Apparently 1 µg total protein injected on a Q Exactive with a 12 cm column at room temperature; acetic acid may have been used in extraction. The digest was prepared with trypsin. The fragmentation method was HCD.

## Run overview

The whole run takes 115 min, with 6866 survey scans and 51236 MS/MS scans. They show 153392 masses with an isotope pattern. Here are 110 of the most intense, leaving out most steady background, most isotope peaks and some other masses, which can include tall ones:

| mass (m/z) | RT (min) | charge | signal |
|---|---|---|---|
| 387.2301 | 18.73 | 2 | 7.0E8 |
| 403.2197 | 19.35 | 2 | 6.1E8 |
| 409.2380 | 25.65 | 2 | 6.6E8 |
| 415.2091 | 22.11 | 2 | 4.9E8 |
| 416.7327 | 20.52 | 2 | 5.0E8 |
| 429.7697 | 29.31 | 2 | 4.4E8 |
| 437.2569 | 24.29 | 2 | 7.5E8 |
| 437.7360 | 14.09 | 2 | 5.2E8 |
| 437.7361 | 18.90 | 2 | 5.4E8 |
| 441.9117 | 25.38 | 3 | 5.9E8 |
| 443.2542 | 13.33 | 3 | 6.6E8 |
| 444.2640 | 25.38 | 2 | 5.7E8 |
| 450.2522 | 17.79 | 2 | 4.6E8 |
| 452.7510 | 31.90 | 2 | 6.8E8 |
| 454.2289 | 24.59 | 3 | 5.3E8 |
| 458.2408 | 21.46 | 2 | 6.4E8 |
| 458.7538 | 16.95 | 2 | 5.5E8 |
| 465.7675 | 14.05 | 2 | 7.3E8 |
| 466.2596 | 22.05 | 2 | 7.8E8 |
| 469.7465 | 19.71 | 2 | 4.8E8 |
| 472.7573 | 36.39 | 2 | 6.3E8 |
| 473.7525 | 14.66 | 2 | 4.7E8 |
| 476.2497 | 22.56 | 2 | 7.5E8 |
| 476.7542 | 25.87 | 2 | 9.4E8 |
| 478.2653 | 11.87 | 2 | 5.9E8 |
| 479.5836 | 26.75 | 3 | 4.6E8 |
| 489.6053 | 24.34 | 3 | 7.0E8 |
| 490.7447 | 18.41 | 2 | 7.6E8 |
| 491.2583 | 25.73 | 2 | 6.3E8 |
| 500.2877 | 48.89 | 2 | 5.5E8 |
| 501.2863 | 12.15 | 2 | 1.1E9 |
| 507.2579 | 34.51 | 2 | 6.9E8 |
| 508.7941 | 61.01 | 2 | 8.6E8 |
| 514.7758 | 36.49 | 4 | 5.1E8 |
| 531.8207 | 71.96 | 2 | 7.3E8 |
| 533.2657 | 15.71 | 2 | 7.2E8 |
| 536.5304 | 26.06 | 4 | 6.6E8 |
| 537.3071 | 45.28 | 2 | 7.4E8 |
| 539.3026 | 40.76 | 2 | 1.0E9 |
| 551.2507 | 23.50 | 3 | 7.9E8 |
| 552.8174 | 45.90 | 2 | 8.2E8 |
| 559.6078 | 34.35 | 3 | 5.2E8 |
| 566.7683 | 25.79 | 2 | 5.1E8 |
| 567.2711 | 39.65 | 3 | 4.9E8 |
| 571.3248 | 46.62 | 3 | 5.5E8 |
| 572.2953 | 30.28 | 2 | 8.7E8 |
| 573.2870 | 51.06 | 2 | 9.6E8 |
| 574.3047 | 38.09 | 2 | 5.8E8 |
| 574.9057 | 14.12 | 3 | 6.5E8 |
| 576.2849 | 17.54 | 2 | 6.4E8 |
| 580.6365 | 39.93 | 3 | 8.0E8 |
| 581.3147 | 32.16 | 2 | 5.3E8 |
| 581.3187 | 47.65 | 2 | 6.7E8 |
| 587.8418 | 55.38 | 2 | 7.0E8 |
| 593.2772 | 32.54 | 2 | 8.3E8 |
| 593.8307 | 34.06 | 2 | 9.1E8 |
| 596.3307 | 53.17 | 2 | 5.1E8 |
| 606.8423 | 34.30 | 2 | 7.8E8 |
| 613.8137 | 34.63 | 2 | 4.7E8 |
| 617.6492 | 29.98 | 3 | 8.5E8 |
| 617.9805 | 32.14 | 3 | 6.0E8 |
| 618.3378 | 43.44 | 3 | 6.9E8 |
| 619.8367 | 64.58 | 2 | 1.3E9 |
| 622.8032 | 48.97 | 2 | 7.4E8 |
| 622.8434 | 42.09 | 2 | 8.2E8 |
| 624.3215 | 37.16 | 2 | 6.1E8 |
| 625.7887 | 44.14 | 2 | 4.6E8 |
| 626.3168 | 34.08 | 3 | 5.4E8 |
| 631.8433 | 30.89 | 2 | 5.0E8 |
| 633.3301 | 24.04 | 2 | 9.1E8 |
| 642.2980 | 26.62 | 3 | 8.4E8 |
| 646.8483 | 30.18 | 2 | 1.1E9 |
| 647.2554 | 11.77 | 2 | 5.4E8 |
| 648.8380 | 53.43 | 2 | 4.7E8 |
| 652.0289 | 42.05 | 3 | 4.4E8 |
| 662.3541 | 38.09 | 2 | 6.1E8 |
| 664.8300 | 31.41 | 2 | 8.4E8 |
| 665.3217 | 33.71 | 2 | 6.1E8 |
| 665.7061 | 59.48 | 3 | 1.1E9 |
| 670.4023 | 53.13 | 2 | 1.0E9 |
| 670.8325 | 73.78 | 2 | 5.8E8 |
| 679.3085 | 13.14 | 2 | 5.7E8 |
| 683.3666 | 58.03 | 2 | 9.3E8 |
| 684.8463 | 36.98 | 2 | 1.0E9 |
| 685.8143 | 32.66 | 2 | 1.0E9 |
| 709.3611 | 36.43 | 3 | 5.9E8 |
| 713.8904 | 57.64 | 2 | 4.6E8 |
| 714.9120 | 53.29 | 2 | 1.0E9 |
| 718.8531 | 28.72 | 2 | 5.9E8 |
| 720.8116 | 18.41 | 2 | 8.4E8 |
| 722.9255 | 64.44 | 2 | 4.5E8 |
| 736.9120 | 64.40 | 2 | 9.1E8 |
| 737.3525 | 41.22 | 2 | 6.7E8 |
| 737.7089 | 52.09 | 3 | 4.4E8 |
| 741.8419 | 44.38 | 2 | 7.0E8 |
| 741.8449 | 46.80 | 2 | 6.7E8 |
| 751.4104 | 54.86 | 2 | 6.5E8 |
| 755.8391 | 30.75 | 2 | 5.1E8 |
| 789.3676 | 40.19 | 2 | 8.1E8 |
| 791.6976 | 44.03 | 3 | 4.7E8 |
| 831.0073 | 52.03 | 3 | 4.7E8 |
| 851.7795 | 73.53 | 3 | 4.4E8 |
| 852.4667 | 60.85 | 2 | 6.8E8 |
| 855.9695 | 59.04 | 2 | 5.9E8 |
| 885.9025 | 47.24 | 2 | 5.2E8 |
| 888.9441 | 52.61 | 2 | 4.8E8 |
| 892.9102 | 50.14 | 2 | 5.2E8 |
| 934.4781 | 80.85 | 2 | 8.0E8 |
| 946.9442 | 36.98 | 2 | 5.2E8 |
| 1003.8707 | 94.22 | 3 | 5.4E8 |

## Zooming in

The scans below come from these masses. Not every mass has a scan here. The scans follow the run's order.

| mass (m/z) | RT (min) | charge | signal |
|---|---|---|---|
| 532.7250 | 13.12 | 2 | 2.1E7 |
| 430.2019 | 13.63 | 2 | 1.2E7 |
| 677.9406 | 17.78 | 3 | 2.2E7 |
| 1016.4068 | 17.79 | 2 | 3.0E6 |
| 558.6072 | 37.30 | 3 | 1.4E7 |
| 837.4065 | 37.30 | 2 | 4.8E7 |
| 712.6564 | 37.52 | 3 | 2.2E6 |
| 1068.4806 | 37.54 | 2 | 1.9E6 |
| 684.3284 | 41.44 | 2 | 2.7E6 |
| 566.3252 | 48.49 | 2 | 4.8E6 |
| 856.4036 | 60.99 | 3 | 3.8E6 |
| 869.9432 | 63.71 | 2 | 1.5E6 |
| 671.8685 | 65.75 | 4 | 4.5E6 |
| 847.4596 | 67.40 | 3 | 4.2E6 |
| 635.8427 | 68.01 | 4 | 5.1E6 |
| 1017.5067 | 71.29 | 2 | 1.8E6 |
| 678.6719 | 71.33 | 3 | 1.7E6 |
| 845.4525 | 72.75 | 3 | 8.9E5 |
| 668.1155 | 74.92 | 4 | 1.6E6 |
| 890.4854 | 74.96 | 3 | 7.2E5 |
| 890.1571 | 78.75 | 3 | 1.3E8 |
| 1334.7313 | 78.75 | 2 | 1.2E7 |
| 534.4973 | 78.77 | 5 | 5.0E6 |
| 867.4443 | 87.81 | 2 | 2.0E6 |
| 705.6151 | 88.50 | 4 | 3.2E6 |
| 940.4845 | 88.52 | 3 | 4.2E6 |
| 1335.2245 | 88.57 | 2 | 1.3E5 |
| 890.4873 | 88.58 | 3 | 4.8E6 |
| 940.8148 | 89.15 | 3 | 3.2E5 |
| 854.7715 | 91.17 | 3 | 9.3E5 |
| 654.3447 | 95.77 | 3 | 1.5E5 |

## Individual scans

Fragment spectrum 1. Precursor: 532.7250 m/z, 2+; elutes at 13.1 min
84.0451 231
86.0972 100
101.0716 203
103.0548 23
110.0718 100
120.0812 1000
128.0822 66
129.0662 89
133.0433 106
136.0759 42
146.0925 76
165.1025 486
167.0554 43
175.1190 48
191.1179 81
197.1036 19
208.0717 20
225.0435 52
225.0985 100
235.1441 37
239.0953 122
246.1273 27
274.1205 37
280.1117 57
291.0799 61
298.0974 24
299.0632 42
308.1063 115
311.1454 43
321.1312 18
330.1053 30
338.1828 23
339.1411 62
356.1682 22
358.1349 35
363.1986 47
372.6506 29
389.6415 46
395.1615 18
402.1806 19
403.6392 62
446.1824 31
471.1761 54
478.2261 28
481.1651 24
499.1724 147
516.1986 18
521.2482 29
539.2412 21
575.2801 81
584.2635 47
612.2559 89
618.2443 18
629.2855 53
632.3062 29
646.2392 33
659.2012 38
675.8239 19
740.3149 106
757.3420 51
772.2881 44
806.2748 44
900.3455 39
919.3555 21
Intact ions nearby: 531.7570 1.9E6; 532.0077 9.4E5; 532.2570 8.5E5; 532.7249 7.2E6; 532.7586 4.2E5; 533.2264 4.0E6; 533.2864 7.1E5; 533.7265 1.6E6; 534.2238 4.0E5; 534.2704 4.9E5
Labelled peaks: -
Proposed peptide: no peptide assigned

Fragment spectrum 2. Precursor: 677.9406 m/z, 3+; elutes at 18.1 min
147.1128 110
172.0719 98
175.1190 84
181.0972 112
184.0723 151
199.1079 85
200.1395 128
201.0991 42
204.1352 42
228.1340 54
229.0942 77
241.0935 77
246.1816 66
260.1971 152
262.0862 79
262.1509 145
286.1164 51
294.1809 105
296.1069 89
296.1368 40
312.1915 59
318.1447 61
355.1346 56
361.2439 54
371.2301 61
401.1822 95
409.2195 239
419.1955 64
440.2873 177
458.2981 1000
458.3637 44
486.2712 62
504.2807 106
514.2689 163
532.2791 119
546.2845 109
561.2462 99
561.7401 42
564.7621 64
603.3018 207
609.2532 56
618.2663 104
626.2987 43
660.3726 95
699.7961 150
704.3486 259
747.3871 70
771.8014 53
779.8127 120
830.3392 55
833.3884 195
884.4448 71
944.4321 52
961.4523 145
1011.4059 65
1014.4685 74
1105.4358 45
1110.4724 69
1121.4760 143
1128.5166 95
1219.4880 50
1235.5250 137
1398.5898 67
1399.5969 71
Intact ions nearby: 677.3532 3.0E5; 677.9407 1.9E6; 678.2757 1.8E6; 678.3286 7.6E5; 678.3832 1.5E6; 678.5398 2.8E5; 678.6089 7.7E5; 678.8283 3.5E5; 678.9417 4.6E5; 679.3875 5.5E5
Labelled peaks:
175.1190  y1 +R
262.1509  y2 +S
409.2195  y3 +F
546.2845  y4 +H
603.3018  y5 +G
704.3486  y6 +T
833.3884  y7 +E
961.4523  y8 +Q
1121.4760  y9 +C[+57.0215]
561.2462  y9++
1235.5250  y10 +N
618.2663  y10++
1398.5898  y11 +Y
699.7961  y11++
779.8127  y12++ +C[+57.0215]
830.3392  y13++ +T
172.0719  b3 +GGG
229.0942  b4 +G
286.1164  b5 +G
944.4321  y8-NH3
609.2532  y10-H2O++
355.1346  b6-H2O
201.0991  a4
296.1368  internal-TGH
1399.5969  y11 isotope
Proposed peptide: GGGGGSTC[+57.0215]YNC[+57.0215]QETGHFSR
Certainty: 0.99
Next best: -

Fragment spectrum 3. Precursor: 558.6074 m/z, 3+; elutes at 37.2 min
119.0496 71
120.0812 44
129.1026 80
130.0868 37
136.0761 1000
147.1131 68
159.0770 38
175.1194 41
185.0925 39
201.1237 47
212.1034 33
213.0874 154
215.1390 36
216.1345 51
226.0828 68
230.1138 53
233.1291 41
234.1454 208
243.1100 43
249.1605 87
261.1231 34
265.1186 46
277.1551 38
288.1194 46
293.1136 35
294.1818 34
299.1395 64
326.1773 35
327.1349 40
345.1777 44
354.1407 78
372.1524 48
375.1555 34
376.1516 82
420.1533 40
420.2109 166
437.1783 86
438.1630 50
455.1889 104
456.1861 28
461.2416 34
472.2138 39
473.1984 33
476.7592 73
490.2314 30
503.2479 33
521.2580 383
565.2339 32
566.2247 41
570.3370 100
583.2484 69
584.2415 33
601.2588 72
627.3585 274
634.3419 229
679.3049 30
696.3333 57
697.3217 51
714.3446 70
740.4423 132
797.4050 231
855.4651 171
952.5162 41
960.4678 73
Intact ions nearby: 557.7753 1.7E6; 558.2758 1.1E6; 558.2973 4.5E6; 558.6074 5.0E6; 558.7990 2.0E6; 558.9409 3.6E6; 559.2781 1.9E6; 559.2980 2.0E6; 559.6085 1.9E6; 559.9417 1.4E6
Labelled peaks:
147.1131  y1 +K
234.1454  y2 +S
420.2109  y4 +GE
521.2580  y5 +T
634.3419  y6 +I
797.4050  y7 +Y
960.4678  y8 +Y
372.1524  b3 +ENQ
473.1984  b4 +T
601.2588  b5 +Q
714.3446  b6 +I
129.1026  y1-H2O
130.0868  y1-NH3
216.1345  y2-H2O
345.1777  y3-H2O
503.2479  y5-H2O
226.0828  b2-H2O
354.1407  b3-H2O
455.1889  b4-H2O
583.2484  b5-H2O
696.3333  b6-H2O
697.3217  b6-NH3
159.0770  internal-TG
212.1034  internal-QT-H2O
215.1390  internal-IT
230.1138  internal-QT
243.1100  internal-NQ
249.1605  internal-IY-CO
277.1551  internal-IY
288.1194  internal-TGE
299.1395  internal-YY-CO
327.1349  internal-YY
472.2138  internal-NQTQ
136.0761  immonium Y
Proposed peptide: ENQTQIYYITGESK
Certainty: 0.99
Next best: -
Probable co-eluting peptide: YPDIGPINAR [z=2] - y1 175.1194, b2 261.1231, b3 376.1516, y5 570.3370, y6 627.3585, y7 740.4423, y8 855.4651

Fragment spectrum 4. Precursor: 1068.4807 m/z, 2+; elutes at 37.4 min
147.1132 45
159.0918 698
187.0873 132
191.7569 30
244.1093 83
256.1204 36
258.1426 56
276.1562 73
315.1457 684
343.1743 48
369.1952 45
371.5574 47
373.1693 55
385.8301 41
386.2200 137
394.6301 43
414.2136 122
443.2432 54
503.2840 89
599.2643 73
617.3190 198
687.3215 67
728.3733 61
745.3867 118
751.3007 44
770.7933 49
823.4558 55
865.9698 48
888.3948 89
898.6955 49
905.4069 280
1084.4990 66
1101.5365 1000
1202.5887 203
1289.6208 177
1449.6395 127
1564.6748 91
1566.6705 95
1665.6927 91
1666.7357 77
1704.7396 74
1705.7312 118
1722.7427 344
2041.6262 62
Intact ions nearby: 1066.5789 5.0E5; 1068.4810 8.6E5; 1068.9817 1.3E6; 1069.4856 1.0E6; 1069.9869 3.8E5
Labelled peaks:
147.1132  y1 +K
276.1562  y2 +E
503.2840  y5 +GGI
617.3190  y6 +N
745.3867  y7 +Q
905.4069  y8 +C[+57.0215]
1101.5365  y10 +PV
1202.5887  y11 +T
1289.6208  y12 +S
1449.6395  y13 +C[+57.0215]
1564.6748  y14 +D
1722.7427  y16 +GT
315.1457  b3 +AGW
414.2136  b4 +V
258.1426  y2-H2O
888.3948  y8-NH3
1084.4990  y10-NH3
1704.7396  y16-H2O
1705.7312  y16-NH3
386.2200  a4
244.1093  internal-GW
343.1743  internal-GWV
373.1693  internal-VGTD
599.2643  internal-PVC[+57.0215]QN
159.0918  immonium W
Proposed peptide: AGWVGTDC[+57.0215]STPVC[+57.0215]QNGGIEK
Certainty: 0.99
Next best: -

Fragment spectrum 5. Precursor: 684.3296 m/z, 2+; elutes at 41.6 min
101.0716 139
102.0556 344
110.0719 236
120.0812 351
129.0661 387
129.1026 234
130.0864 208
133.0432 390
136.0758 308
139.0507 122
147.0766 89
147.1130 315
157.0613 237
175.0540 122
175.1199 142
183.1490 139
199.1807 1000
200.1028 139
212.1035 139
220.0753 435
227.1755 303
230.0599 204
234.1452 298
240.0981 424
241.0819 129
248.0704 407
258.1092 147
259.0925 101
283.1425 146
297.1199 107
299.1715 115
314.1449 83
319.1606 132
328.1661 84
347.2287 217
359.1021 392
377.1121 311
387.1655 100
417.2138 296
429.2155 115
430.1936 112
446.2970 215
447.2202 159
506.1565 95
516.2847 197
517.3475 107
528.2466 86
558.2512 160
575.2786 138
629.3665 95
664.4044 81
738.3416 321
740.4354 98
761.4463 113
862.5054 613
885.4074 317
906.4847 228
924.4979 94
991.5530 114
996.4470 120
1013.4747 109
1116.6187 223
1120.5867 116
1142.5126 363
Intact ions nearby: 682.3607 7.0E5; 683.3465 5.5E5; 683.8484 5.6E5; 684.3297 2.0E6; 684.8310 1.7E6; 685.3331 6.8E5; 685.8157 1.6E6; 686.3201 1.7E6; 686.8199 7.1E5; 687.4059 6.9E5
Labelled peaks:
147.1130  y1 +K
234.1452  y2 +S
347.2287  y3 +L
446.2970  y4 +V
664.4044  y6 +FA
862.5054  y8 +PT
991.5530  y9 +E
1120.5867  y10 +E
248.0704  b2 +C[+57.0215]S
377.1121  b3 +E
506.1565  b4 +E
129.1026  y1-H2O
130.0864  y1-NH3
230.0599  b2-H2O
359.1021  b3-H2O
133.0432  a1
220.0753  a2
417.2138  internal-PTFA
516.2847  internal-PTFAV
629.3665  internal-PTFAVL
102.0556  immonium E
120.0812  immonium F
Proposed peptide: C[+57.0215]SEEPTFAVLSK
Certainty: 0.99
Next best: -

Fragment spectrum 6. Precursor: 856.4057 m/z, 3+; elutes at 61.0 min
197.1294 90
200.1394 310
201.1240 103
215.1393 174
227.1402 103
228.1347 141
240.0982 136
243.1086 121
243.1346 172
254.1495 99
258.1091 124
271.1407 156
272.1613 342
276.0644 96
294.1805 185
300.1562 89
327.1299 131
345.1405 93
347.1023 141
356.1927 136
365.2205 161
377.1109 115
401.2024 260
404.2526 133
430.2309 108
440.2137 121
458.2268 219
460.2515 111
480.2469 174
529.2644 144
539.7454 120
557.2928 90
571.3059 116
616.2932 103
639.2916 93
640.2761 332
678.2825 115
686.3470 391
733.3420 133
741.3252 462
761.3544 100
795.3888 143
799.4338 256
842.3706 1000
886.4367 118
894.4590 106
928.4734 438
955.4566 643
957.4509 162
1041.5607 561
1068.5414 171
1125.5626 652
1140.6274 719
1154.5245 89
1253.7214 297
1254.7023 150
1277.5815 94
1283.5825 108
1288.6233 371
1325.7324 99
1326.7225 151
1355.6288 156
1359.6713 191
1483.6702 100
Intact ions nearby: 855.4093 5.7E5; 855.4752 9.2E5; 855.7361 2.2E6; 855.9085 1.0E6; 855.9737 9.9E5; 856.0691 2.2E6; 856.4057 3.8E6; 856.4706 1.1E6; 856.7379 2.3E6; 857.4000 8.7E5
Labelled peaks:
294.1805  y2 +FK
365.2205  y3 +A
480.2469  y4 +D
640.2761  y5 +C[+57.0215]
741.3252  y6 +T
842.3706  y7 +T
955.4566  y8 +L
1068.5414  y9 +L
1125.5626  y10 +G
1288.6233  y11 +Y
1359.6713  y12 +A
272.1613  b3 +SAI
401.2024  b4 +E
529.2644  b5 +Q
616.2932  b6 +S
1277.5815  b12
254.1495  b3-H2O
761.3544  b7-H2O
197.1294  internal-LT-H2O
215.1393  internal-LT
240.0982  internal-EQ-H2O
243.1086  internal-NQ
243.1346  internal-IE
258.1091  internal-EQ
276.0644  internal-C[+57.0215]D
327.1299  internal-EQS-H2O
345.1405  internal-EQS
347.1023  internal-C[+57.0215]DA
377.1109  internal-TC[+57.0215]D
458.2268  internal-IEQS
Proposed peptide: SAIEQSYANNQAYGLLTTC[+57.0215]DAFK via the M+2 peak
Certainty: 0.99
Next best: -

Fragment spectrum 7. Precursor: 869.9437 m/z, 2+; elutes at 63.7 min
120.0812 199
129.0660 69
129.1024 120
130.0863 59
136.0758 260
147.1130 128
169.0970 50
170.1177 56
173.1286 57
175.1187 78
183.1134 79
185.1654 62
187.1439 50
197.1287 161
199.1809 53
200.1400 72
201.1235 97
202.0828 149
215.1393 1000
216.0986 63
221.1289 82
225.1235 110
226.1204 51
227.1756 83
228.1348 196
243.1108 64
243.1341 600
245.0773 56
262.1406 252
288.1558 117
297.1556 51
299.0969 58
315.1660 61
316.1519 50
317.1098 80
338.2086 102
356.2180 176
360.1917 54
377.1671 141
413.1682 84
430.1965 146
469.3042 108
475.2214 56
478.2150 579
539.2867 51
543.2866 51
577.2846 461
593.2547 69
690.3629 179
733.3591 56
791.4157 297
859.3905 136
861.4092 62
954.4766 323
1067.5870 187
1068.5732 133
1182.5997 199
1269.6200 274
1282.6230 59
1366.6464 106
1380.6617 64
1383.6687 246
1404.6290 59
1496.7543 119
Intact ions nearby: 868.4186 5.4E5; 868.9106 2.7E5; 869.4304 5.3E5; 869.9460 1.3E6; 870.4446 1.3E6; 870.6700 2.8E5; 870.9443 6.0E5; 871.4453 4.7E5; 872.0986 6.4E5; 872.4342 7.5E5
Labelled peaks:
147.1130  y1 +K
262.1406  y2 +D
377.1671  y3 +D
478.2150  y4 +T
577.2846  y5 +V
690.3629  y6 +I
791.4157  y7 +T
954.4766  y8 +Y
1182.5997  y10 +DL
1269.6200  y11 +S
1383.6687  y12 +N
1496.7543  y13 +L
243.1341  b2 +EI
356.2180  b3 +L
129.1024  y1-H2O
130.0863  y1-NH3
1366.6464  y12-NH3
225.1235  b2-H2O
338.2086  b3-H2O
539.2867  b5-H2O
215.1393  a2
173.1286  internal-VT-CO
183.1134  internal-VT-H2O
199.1809  internal-IL-CO
200.1400  internal-LN-CO
201.1235  internal-VT
202.0828  internal-NS
227.1756  internal-IL
228.1348  internal-LN
297.1556  internal-LNS-H2O
299.0969  internal-NSD-H2O
315.1660  internal-LNS
316.1519  internal-SDL
317.1098  internal-NSD
430.1965  internal-LNSD
136.0758  immonium Y
Proposed peptide: EILNSDLYTIVTDDK
Certainty: 0.99
Next best: -

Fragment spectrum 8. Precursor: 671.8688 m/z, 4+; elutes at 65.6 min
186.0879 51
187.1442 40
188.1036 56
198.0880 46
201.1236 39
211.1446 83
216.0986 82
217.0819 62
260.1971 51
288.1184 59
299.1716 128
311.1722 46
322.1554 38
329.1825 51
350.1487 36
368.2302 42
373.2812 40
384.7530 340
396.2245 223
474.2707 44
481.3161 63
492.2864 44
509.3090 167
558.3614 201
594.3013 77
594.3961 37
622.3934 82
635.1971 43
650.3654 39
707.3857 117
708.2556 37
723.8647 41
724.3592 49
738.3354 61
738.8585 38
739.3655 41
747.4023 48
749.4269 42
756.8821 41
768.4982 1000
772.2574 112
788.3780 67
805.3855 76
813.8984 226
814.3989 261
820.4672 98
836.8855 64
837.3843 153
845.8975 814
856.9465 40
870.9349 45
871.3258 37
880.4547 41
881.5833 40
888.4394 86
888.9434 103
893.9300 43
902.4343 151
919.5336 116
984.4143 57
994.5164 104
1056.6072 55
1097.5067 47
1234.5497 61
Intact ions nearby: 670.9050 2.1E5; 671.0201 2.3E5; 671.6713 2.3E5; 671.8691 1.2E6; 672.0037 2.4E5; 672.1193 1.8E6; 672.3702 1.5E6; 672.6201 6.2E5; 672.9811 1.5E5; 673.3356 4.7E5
Labelled peaks:
260.1971  y2 +LK
373.2812  y3 +I
187.1442  y3++
558.3614  y5 +GQ
768.4982  y7 +PL
384.7530  y7++
881.5833  y8 +L
216.0986  b2 +NT
329.1825  b3 +I
594.3013  b5 +QH
707.3857  b6 +I
820.4672  b7 +L
919.5336  b8 +V
723.8647  b12++
788.3780  b13++ +E
845.8975  b14++ +D
902.4343  b15++ +I
198.0880  b2-H2O
311.1722  b3-H2O
836.8855  b14-H2O++
837.3843  b14-NH3++
893.9300  b15-NH3++
188.1036  a2
186.0879  internal-GQ
211.1446  internal-LP
299.1716  internal-LGQ
396.2245  internal-PLGQ
509.3090  internal-PLGQI
622.3934  internal-PLGQIL
Proposed peptide: NTIQHILVHM[+15.9949]ENEDILPLGQILK
Certainty: 0.99
Next best: -

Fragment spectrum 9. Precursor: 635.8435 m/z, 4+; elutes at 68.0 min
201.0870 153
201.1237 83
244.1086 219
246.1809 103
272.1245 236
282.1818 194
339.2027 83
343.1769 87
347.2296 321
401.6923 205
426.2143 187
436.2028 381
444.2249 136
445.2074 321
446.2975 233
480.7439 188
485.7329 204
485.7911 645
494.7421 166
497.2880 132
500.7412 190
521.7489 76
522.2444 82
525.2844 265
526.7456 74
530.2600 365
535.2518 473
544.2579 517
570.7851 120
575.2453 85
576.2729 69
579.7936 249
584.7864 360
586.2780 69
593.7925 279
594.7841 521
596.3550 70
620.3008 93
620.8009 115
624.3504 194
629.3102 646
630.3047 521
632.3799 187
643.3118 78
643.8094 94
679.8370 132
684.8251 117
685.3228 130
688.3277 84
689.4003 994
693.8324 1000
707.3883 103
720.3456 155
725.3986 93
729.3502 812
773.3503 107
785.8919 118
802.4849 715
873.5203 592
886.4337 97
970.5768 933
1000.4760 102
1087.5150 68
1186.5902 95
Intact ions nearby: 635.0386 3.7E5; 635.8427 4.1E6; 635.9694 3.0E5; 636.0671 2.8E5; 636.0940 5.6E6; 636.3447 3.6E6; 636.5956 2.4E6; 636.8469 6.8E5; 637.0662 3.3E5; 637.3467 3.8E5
Labelled peaks:
246.1809  y2 +VK
347.2296  y3 +T
446.2975  y4 +V
632.3799  y5 +W
689.4003  y6 +G
802.4849  y7 +L
873.5203  y8 +A
970.5768  y9 +P
485.7911  y9++
522.2444  b4
773.3503  b6 +NH
886.4337  b7 +L
1000.4760  b8 +N
500.7412  b8++
1087.5150  b9 +S
544.2579  b9++
593.7925  b10++ +V
629.3102  b11++ +A
693.8324  b12++ +E
729.3502  b13++ +A
785.8919  b14++ +L
535.2518  b9-H2O++
584.7864  b10-H2O++
620.3008  b11-H2O++
620.8009  b11-NH3++
684.8251  b12-H2O++
685.3228  b12-NH3++
720.3456  b13-H2O++
201.0870  internal-AE
201.1237  internal-VT
244.1086  internal-GW
272.1245  internal-AEA
282.1818  internal-ALP
339.2027  internal-PALG
343.1769  internal-GWV
444.2249  internal-GWVT
525.2844  internal-PALGW
575.2453  internal-HWNH
624.3504  internal-PALGWV
Proposed peptide: TPHWNHLNSVAEALPALGWVTVK
Certainty: 0.99
Next best: -

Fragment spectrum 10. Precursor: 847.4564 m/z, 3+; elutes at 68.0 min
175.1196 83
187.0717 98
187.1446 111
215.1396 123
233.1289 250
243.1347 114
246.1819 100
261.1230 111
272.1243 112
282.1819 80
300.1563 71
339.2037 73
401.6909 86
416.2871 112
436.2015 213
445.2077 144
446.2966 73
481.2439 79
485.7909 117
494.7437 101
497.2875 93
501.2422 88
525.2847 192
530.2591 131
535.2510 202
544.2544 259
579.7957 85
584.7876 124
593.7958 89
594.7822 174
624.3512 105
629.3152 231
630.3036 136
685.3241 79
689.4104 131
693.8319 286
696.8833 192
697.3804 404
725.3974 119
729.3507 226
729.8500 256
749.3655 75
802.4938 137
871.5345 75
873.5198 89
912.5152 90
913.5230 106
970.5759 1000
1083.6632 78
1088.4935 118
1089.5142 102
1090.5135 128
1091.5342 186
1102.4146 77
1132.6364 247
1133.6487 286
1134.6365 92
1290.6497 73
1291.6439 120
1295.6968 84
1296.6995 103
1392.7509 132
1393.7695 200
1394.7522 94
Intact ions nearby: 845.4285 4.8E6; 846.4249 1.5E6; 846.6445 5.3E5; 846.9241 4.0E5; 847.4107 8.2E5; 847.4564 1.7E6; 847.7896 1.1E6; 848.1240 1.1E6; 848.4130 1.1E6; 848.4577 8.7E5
The same neutral mass as scan 9, in a different charge state and at about the same time. Shared peaks include scan 9's b13++, y2, y4, y6, y7, y8, y9 and y9++.
Labelled peaks:
246.1819  y2 +VK
446.2966  y4 +VT
689.4104  y6 +GW
802.4938  y7 +L
873.5198  y8 +A
970.5759  y9 +P
485.7909  y9++
1083.6632  y10 +L
544.2544  b9++
593.7958  b10++ +V
629.3152  b11++ +A
693.8319  b12++ +E
729.3507  b13++ +A
215.1396  y4-NH3++
535.2510  b9-H2O++
584.7876  b10-H2O++
685.3241  b12-NH3++
272.1243  internal-AEA
282.1819  internal-ALP
339.2037  internal-PALG
525.2847  internal-PALGW
624.3512  internal-PALGWV
729.8500  b13++ isotope
Proposed peptide: TPHWNHLNSVAEALPALGWVTVK
Certainty: 0.99
Next best: -
Probable co-eluting peptide: GEIPYGGFQVIDGIVK [z=2] - b2 187.0717, b3 300.1563, y4 416.2871, y11 1132.6364, y12 1295.6968, y13 1392.7509

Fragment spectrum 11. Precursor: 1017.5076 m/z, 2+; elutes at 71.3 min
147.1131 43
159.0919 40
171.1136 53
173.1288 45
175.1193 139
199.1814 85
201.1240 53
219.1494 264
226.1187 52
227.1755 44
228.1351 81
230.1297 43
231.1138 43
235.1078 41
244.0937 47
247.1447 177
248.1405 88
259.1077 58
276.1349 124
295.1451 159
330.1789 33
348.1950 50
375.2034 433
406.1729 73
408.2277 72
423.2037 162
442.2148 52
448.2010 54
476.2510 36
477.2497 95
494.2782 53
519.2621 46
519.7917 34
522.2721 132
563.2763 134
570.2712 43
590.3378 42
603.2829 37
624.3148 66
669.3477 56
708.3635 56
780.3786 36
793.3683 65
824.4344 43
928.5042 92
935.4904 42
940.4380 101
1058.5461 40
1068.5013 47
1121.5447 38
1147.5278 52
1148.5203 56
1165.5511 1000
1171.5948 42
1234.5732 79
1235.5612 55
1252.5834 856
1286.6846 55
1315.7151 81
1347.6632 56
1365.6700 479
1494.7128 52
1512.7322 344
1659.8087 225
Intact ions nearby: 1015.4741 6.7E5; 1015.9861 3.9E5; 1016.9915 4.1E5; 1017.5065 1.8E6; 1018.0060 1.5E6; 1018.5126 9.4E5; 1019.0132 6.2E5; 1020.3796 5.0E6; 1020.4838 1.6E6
Labelled peaks:
175.1193  y1 +R
476.2510  y4 +ATE
563.2763  y5 +S
793.3683  y7 +TE
940.4380  y8 +F
1068.5013  y9 +Q
1165.5511  y10 +P
1252.5834  y11 +S
1365.6700  y12 +L
1512.7322  y13 +F
1659.8087  y14 +F
247.1447  b2 +FV
375.2034  b3 +Q
522.2721  b4 +F
669.3477  b5 +F
1147.5278  y10-H2O
1148.5203  y10-NH3
1234.5732  y11-H2O
1235.5612  y11-NH3
1347.6632  y12-H2O
1494.7128  y13-H2O
219.1494  a2
494.2782  a4
173.1288  internal-LS-CO
201.1240  internal-LS
226.1187  internal-PQ
228.1351  internal-VQ
248.1405  internal-QF-CO
276.1349  internal-QF
295.1451  internal-FF
348.1950  internal-FLS
408.2277  internal-FFL
423.2037  internal-QFF
603.2829  internal-PQFTE
Proposed peptide: FVQFFLSPQFTESATER
Certainty: 0.99
Next best: -

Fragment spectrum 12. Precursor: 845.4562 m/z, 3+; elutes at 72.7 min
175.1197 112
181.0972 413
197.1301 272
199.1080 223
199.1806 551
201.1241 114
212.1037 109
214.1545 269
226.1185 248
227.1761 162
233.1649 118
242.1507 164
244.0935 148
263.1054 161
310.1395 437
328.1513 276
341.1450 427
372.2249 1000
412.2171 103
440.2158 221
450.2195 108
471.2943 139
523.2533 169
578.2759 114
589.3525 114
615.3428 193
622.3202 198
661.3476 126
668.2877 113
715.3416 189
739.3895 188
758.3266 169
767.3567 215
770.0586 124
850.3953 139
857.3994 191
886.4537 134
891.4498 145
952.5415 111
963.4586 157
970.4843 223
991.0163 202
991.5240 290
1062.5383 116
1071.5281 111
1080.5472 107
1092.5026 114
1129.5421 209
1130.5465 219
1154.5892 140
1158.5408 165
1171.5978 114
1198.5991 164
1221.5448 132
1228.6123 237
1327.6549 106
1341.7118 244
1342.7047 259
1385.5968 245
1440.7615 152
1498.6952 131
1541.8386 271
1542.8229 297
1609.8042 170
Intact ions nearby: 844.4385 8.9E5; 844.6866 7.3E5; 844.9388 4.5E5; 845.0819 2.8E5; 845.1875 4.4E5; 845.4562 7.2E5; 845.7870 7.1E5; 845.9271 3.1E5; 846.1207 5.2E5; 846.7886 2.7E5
Labelled peaks:
372.2249  y3 +PQK
471.2943  y4 +V
739.3895  y6 +HM
886.4537  y7 +F
1129.5421  y9 +NE
1228.6123  y10 +V
1341.7118  y11 +I
1440.7615  y12 +V
1541.8386  y13 +T
991.0163  y17++
1154.5892  y20++ +PTE
770.0586  y20+++
227.1761  b2 +LI
199.1806  a2
310.1395  internal-PTE-H2O
328.1513  internal-PTE
341.1450  internal-PDQ
440.2158  internal-PDQV
668.2877  internal-PTEPDQ
991.5240  y17++ isotope
1130.5465  y9 isotope
1342.7047  y11 isotope
Proposed peptide: LIPTEPDQVTVIVNEFHMVPQK
Certainty: 0.90
Next best: -
Probable co-eluting peptide: QLLFTTPNLNQHISGVILYEETFHQSTDK [z=4] - b2 242.1507, y4 450.2195, y5 578.2759, y6 715.3416, y8 963.4586, y9 1092.5026, y10 1221.5448

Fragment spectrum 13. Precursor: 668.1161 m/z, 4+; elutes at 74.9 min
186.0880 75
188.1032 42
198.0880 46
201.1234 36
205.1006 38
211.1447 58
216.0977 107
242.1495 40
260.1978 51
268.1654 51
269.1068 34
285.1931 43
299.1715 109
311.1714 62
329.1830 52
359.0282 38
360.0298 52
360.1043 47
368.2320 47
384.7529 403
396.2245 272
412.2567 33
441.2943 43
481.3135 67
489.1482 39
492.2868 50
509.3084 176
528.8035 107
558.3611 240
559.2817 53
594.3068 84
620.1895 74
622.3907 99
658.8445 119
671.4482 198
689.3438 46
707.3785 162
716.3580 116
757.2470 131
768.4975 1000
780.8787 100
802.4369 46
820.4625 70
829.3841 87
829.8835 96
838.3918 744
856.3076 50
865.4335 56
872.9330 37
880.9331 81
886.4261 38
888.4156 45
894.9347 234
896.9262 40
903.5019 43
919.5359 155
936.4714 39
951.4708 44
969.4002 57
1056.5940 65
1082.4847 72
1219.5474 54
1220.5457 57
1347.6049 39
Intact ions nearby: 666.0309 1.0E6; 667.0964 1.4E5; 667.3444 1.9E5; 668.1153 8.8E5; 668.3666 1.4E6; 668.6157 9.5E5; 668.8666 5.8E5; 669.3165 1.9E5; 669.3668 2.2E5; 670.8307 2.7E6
Against scan 8, the neutral mass is about 15.01 Da lighter. Recurring here: that scan's b5, b6, b7, b8, y2, y5, y7 and y7++. Shifted by that mass, divided by the ion's charge: that scan's b12++ to 716.3580, b13++ to 780.8787, b14++ to 838.3918, b15++ to 894.9347.
Labelled peaks:
260.1978  y2 +LK
558.3611  y5 +GQI
671.4482  y6 +L
768.4975  y7 +P
384.7529  y7++
441.2943  y8++ +L
216.0977  b2 +NT
329.1830  b3 +I
594.3068  b5 +QH
707.3785  b6 +I
820.4625  b7 +L
919.5359  b8 +V
1056.5940  b9 +H
528.8035  b9++
658.8445  b11++ +ME
716.3580  b12++ +N[+0.9840]
780.8787  b13++ +E
838.3918  b14++ +D
894.9347  b15++ +I
951.4708  b16++ +L
198.0880  b2-H2O
311.1714  b3-H2O
829.3841  b14-H2O++
829.8835  b14-NH3++
886.4261  b15-NH3++
188.1032  a2
186.0880  internal-GQ
211.1447  internal-LP
242.1495  internal-IQ
268.1654  internal-PLG
269.1068  internal-HM
299.1715  internal-LGQ
360.1043  internal-N[+0.9840]ED
396.2245  internal-PLGQ
412.2567  internal-LGQI
489.1482  internal-EN[+0.9840]ED
509.3084  internal-PLGQI
622.3907  internal-PLGQIL
Proposed peptide: NTIQHILVHMEN[+0.9840]EDILPLGQILK
Certainty: 0.98
Next best: -

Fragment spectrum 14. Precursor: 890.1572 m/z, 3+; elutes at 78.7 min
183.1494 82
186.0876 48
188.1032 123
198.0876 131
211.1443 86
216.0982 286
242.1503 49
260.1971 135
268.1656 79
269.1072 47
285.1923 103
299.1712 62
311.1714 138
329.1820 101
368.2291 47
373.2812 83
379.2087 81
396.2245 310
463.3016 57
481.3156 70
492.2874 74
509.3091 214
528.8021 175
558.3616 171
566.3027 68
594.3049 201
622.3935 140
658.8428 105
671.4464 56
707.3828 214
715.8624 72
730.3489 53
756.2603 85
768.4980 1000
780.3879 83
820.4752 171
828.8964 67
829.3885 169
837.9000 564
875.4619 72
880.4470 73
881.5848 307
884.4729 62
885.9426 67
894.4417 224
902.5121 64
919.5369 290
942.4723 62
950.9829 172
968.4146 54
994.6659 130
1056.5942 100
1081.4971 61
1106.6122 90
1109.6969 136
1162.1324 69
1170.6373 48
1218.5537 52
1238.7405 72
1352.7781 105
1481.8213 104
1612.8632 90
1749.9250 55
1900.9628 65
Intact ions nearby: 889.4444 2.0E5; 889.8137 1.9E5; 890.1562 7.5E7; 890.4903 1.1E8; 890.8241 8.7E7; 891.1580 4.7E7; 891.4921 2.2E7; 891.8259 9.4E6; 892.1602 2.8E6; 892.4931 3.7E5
Compared with scan 13, the neutral mass is about 0.99 Da lighter. Shared peaks include that scan's b8, b9, b9++, b11++, y2, y5, y6 and y7. Moved by the same mass, divided by the ion's charge: scan 13's b12++ to 715.8624, b13++ to 780.3879, b14++ to 837.9000, b15++ to 894.4417, b16++ to 950.9829.
Labelled peaks:
260.1971  y2 +LK
373.2812  y3 +I
558.3616  y5 +GQ
671.4464  y6 +L
768.4980  y7 +P
881.5848  y8 +L
994.6659  y9 +I
1109.6969  y10 +D
1238.7405  y11 +E
1352.7781  y12 +N
1481.8213  y13 +E
1612.8632  y14 +M
1749.9250  y15 +H
875.4619  y15++
1106.6122  y19++
1170.6373  y20++ +Q
216.0982  b2 +NT
329.1820  b3 +I
594.3049  b5 +QH
707.3828  b6 +I
820.4752  b7 +L
919.5369  b8 +V
1056.5942  b9 +H
528.8021  b9++
658.8428  b11++ +ME
715.8624  b12++ +N
780.3879  b13++ +E
837.9000  b14++ +D
894.4417  b15++ +I
1900.9628  b16 +L
950.9829  b16++
1162.1324  y20-NH3++
198.0876  b2-H2O
311.1714  b3-H2O
902.5121  b8-NH3
828.8964  b14-H2O++
829.3885  b14-NH3++
942.4723  b16-NH3++
188.1032  a2
566.3027  a5
884.4729  p-NH3+++
183.1494  internal-LP-CO
186.0876  internal-GQ
211.1443  internal-LP
242.1503  internal-IQ
268.1656  internal-PLG
269.1072  internal-HM
299.1712  internal-LGQ
379.2087  internal-IQH
396.2245  internal-PLGQ
463.3016  internal-HILV
509.3091  internal-PLGQI
622.3935  internal-PLGQIL
Proposed peptide: NTIQHILVHMENEDILPLGQILK
Certainty: 0.99
Next best: -

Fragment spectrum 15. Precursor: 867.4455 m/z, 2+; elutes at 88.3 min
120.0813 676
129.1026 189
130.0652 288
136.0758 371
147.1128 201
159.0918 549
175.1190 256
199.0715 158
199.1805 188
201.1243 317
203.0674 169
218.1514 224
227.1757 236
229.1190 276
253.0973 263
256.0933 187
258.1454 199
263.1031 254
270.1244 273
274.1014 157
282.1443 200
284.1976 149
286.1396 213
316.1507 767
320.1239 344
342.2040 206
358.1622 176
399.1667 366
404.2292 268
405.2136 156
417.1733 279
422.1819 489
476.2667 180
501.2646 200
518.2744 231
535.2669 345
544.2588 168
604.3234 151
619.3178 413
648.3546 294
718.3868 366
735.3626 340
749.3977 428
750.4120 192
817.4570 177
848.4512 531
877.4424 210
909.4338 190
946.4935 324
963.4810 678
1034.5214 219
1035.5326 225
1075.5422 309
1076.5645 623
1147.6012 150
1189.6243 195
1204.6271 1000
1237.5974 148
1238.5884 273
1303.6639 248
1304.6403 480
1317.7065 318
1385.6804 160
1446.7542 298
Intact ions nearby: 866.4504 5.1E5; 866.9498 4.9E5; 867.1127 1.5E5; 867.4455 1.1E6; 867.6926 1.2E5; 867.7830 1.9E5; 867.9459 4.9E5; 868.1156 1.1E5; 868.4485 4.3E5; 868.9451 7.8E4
Labelled peaks:
175.1190  y1 +R
476.2667  y4 +MLG
604.3234  y5 +Q
735.3626  y6 +M
848.4512  y7 +I
963.4810  y8 +D
1076.5645  y9 +L
1147.6012  y10 +A
1204.6271  y11 +G
1317.7065  y12 +L
1446.7542  y13 +E
417.1733  b3 +WTE
270.1244  b2-H2O
399.1667  b3-H2O
342.2040  internal-LDI
159.0918  immonium W
Proposed peptide: WTELGALDIMQMLGR
Certainty: 0.99
Next best: -

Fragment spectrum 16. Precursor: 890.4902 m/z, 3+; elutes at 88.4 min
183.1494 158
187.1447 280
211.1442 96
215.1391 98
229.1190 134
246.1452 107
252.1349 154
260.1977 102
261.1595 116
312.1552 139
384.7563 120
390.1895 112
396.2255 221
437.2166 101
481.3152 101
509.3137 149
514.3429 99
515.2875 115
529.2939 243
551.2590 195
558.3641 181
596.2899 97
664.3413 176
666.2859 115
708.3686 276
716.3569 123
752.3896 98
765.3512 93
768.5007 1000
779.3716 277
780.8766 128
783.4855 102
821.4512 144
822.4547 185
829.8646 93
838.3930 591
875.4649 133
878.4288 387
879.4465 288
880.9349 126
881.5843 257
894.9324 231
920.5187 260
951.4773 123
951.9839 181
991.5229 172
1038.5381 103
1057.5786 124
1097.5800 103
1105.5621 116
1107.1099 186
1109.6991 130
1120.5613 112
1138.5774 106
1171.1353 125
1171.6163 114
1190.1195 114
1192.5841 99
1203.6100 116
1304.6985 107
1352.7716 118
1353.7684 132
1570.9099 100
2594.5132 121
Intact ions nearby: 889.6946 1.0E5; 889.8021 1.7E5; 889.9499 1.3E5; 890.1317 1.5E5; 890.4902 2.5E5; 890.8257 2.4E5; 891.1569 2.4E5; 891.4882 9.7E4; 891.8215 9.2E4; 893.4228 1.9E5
Same neutral mass as scan 13, at another charge, but 14 min later. A modification may sit on another residue here, which would move the fragments between the two sites. Shared peaks include that scan's b13++, b14++, b15++, b16++, y2, y5, y7 and y7++.
Labelled peaks:
260.1977  y2 +LK
187.1447  y3++ +I
558.3641  y5 +GQ
768.5007  y7 +PL
384.7563  y7++
881.5843  y8 +L
1109.6991  y10 +DI
1352.7716  y12 +NE
875.4649  y15++ +HME
708.3686  b6
821.4512  b7 +L
920.5187  b8 +V
1057.5786  b9 +H
529.2939  b9++
716.3569  b12++ +MEN
780.8766  b13++ +E
838.3930  b14++ +D
894.9324  b15++ +I
951.4773  b16++ +L
312.1552  b3-H2O
183.1494  internal-LP-CO
211.1442  internal-LP
215.1391  internal-TI
229.1190  internal-DI
396.2255  internal-PLGQ
951.9839  b16++ isotope
1353.7684  y12 isotope
Proposed peptide: N[+0.9840]TIQHILVHMENEDILPLGQILK
Certainty: 0.70
Next best: NTIQ[+0.9840]HILVHMENEDILPLGQILK, probability 0.20
Localization is not certain.

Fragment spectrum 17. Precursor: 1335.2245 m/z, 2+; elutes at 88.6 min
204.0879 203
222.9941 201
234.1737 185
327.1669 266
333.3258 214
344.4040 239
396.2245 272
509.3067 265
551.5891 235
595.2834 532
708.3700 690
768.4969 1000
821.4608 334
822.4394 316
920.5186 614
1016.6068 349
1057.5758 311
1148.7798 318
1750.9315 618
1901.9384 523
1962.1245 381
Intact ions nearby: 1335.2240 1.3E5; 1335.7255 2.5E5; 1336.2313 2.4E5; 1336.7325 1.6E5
Against scan 14, the neutral mass is about 0.98 Da heavier. The peaks in common include that scan's y7. Shifted by that mass: scan 14's b5 to 595.2834, b6 to 708.3700, b8 to 920.5186, b9 to 1057.5758, b16 to 1901.9384.
Labelled peaks:
768.4969  y7
595.2834  b5
708.3700  b6 +I
920.5186  b8 +LV
1057.5758  b9 +H
1901.9384  b16
396.2245  internal-PLGQ
509.3067  internal-PLGQI
Proposed peptide: N[+0.9840]TIQHILVHMENEDILPLGQILK
Certainty: 0.65
Next best: NTIQ[+0.9840]HILVHMENEDILPLGQILK, probability 0.20
Localization is not certain.

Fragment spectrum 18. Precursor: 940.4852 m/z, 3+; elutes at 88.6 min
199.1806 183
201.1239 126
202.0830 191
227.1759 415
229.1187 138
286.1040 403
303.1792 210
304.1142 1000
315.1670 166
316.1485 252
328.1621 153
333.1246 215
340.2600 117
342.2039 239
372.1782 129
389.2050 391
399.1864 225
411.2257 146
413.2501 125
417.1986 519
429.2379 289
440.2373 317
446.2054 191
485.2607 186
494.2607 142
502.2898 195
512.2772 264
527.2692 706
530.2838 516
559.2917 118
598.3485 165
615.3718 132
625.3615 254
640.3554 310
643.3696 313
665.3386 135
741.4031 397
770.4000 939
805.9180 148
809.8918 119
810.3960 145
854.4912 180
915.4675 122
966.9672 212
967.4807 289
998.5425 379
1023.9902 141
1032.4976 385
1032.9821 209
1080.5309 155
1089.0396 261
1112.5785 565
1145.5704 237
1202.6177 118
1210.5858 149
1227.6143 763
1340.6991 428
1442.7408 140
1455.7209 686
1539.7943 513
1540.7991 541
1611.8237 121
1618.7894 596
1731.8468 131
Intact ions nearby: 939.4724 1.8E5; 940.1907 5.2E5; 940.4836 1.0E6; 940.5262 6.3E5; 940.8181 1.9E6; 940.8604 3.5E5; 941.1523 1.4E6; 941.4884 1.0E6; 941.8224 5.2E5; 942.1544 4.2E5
Labelled peaks:
303.1792  y2 +QR
440.2373  y3 +H
527.2692  y4 +S
640.3554  y5 +L
741.4031  y6 +T
854.4912  y7 +L
998.5425  y9 +GS
1112.5785  y10 +N
1227.6143  y11 +D
1340.6991  y12 +I
1455.7209  y13 +D
1618.7894  y14 +Y
809.8918  y14++
966.9672  y17++ +SNL
1032.4976  y18++ +M
1089.0396  y19++ +L
1145.5704  y20++ +L
304.1142  b3 +TSD
417.1986  b4 +L
530.2838  b5 +L
643.3696  b6 +L
1210.5858  y11-NH3
1023.9902  y18-NH3++
1080.5309  y19-NH3++
286.1040  b3-H2O
399.1864  b4-H2O
512.2772  b5-H2O
625.3615  b6-H2O
389.2050  a4
502.2898  a5
615.3718  a6
199.1806  internal-LL-CO
201.1239  internal-SL
202.0830  internal-SN
227.1759  internal-LL
229.1187  internal-DL
315.1670  internal-SNL
316.1485  internal-SDL
333.1246  internal-MSN
340.2600  internal-LLL
342.2039  internal-DLL
429.2379  internal-SDLL
446.2054  internal-LMSN
810.3960  y14++ isotope
Proposed peptide: TSDLLLLMSNLYDIDNGSLTLSHQR
Certainty: 0.99
Next best: -

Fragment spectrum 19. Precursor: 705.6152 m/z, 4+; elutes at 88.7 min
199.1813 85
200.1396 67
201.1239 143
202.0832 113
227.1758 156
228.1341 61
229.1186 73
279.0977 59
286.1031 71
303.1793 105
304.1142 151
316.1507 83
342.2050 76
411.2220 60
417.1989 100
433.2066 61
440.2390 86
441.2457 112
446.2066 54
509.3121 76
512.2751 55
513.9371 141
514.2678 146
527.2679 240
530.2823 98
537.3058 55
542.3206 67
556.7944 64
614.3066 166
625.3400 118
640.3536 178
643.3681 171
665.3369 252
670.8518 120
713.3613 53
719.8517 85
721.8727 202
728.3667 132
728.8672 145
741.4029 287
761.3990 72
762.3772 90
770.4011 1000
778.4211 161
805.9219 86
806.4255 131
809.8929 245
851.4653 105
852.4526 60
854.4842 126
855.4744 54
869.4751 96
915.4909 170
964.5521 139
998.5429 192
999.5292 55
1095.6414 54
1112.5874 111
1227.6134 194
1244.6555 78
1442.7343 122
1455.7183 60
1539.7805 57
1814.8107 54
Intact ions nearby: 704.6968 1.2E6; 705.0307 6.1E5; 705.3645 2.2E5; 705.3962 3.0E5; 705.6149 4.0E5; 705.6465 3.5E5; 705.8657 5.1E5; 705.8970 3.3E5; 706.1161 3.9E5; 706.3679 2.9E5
Same neutral mass as scan 18, at another charge and at about the same time. Shared peaks include scan 18's y5, y6, y7, y9, y10, y11, y13 and y14++.
Labelled peaks:
303.1793  y2 +QR
440.2390  y3 +H
527.2679  y4 +S
640.3536  y5 +L
741.4029  y6 +T
854.4842  y7 +L
998.5429  y9 +GS
1112.5874  y10 +N
556.7944  y10++
1227.6134  y11 +D
614.3066  y11++
670.8518  y12++ +I
1455.7183  y13 +D
728.3667  y13++
809.8929  y14++ +Y
304.1142  b3 +TSD
417.1989  b4 +L
530.2823  b5 +L
643.3681  b6 +L
719.8517  y13-NH3++
286.1031  b3-H2O
512.2751  b5-H2O
869.4751  b8-H2O
316.1507  internal-SDL
342.2050  internal-DLL
446.2066  internal-LMSN
728.8672  y13++ isotope
Proposed peptide: TSDLLLLMSNLYDIDNGSLTLSHQR
Certainty: 0.99
Next best: -

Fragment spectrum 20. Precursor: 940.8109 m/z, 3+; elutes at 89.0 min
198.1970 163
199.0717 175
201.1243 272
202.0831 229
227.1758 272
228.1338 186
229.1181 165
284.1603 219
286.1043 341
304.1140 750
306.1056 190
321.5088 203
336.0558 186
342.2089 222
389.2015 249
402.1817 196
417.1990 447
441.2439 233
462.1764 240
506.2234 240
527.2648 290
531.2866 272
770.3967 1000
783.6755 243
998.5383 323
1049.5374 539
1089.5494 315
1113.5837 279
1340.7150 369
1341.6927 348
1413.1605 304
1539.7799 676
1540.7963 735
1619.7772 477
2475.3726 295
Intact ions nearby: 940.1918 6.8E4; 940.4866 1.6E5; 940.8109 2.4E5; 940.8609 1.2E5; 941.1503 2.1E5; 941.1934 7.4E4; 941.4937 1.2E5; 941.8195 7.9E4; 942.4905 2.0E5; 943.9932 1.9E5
Against scan 18, this peptide measures about 0.98 Da heavier. The peaks in common include that scan's b3, b4, y4 and y9. Shifted by that mass, divided by the ion's charge: scan 18's y12 to 1341.6927, y14 to 1619.7772, y19++ to 1089.5494.
Labelled peaks:
527.2648  y4
998.5383  y9
1113.5837  y10 +N[+0.9840]
1341.6927  y12 +ID
1619.7772  y14 +YD
1089.5494  y19++
304.1140  b3 +TSD
417.1990  b4 +L
286.1043  b3-H2O
506.2234  internal-NLYD
Proposed peptide: TSDLLLLMSNLYDIDN[+0.9840]GSLTLSHQR
Certainty: 0.90
Next best: -

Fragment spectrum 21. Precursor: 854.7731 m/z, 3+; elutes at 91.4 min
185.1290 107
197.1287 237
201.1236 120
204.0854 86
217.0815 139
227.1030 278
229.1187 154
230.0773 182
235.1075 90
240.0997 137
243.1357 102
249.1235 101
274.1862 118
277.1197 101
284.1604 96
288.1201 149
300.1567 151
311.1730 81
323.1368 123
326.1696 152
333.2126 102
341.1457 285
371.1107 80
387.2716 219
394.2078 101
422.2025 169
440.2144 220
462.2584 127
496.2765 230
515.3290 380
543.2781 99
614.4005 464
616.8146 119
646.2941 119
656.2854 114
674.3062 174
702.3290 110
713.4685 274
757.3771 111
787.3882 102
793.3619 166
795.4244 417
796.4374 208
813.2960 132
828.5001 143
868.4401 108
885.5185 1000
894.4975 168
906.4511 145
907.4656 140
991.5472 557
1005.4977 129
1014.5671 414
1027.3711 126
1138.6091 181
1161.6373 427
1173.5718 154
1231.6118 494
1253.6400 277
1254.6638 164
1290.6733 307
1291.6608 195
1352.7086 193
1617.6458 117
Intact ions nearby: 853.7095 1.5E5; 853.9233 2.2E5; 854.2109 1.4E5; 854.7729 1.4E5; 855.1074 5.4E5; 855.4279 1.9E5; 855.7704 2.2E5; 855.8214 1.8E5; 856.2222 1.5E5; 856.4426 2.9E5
Labelled peaks:
274.1862  y2 +VR
387.2716  y3 +I
515.3290  y4 +Q
614.4005  y5 +V
713.4685  y6 +V
828.5001  y7 +D
885.5185  y8 +G
1014.5671  y9 +E
1161.6373  y10 +F
1290.6733  y11 +E
795.4244  y14++ +EAV
185.1290  b2 +LA
674.3062  b7
787.3882  b8 +I
1173.5718  b12
656.2854  b7-H2O
868.4401  b9-H2O
288.1201  internal-SEA
300.1567  internal-EGI
Proposed peptide: LASSEEGIVSEAVEFEGDVVQIVR
Certainty: 0.99
Next best: -

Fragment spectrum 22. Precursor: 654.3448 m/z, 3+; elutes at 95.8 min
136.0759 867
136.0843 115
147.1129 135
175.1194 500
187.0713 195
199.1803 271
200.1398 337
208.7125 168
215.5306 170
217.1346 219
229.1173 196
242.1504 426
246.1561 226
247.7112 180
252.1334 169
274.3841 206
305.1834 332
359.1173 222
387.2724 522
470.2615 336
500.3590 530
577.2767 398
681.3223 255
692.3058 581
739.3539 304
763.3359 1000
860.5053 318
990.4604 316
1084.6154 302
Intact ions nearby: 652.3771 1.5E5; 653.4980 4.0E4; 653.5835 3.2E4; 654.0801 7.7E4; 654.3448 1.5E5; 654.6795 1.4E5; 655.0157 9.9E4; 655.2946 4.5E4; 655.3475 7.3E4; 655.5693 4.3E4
Labelled peaks:
175.1194  y1 +R
246.1561  y2 +A
577.2767  y5 +AME
692.3058  y6 +D
763.3359  y7 +A
990.4604  y9 +NI
242.1504  b2 +IQ
681.3223  y12-NH3++
470.2615  internal-QLLD
Proposed peptide: IQLLDQFLNIADAMEAR
Certainty: 0.90
Next best: -

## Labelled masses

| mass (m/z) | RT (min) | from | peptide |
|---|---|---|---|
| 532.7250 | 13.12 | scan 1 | unassigned |
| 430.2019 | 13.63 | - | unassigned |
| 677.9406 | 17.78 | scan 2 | GGGGGSTC[+57.0215]YNC[+57.0215]QETGHFSR |
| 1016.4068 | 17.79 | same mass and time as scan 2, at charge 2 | GGGGGSTC[+57.0215]YNC[+57.0215]QETGHFSR |
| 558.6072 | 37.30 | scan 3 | ENQTQIYYITGESK |
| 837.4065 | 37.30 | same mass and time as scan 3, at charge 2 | ENQTQIYYITGESK |
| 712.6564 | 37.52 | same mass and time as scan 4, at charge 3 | AGWVGTDC[+57.0215]STPVC[+57.0215]QNGGIEK |
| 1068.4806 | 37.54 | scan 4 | AGWVGTDC[+57.0215]STPVC[+57.0215]QNGGIEK |
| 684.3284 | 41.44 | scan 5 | C[+57.0215]SEEPTFAVLSK |
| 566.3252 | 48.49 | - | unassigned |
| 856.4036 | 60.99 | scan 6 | SAIEQSYANNQAYGLLTTC[+57.0215]DAFK via the M+2 peak |
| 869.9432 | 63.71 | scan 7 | EILNSDLYTIVTDDK |
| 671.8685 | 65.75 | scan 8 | NTIQHILVHM[+15.9949]ENEDILPLGQILK |
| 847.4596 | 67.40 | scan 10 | TPHWNHLNSVAEALPALGWVTVK |
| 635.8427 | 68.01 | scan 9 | TPHWNHLNSVAEALPALGWVTVK |
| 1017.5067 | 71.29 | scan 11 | FVQFFLSPQFTESATER |
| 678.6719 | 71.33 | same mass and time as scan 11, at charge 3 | FVQFFLSPQFTESATER |
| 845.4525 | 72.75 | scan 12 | LIPTEPDQVTVIVNEFHMVPQK |
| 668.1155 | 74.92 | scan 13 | NTIQHILVHMEN[+0.9840]EDILPLGQILK |
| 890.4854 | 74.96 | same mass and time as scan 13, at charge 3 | NTIQHILVHMEN[+0.9840]EDILPLGQILK |
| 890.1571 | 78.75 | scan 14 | NTIQHILVHMENEDILPLGQILK |
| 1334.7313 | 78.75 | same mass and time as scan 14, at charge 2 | NTIQHILVHMENEDILPLGQILK |
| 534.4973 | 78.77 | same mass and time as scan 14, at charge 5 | NTIQHILVHMENEDILPLGQILK |
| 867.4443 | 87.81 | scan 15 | WTELGALDIMQMLGR |
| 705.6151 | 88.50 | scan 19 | TSDLLLLMSNLYDIDNGSLTLSHQR |
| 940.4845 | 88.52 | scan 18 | TSDLLLLMSNLYDIDNGSLTLSHQR |
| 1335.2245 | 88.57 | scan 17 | N[+0.9840]TIQHILVHMENEDILPLGQILK (site uncertain) |
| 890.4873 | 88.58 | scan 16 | N[+0.9840]TIQHILVHMENEDILPLGQILK (site uncertain) |
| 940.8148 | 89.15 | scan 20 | TSDLLLLMSNLYDIDN[+0.9840]GSLTLSHQR |
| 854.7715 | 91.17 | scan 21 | LASSEEGIVSEAVEFEGDVVQIVR |
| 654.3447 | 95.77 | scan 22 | IQLLDQFLNIADAMEAR |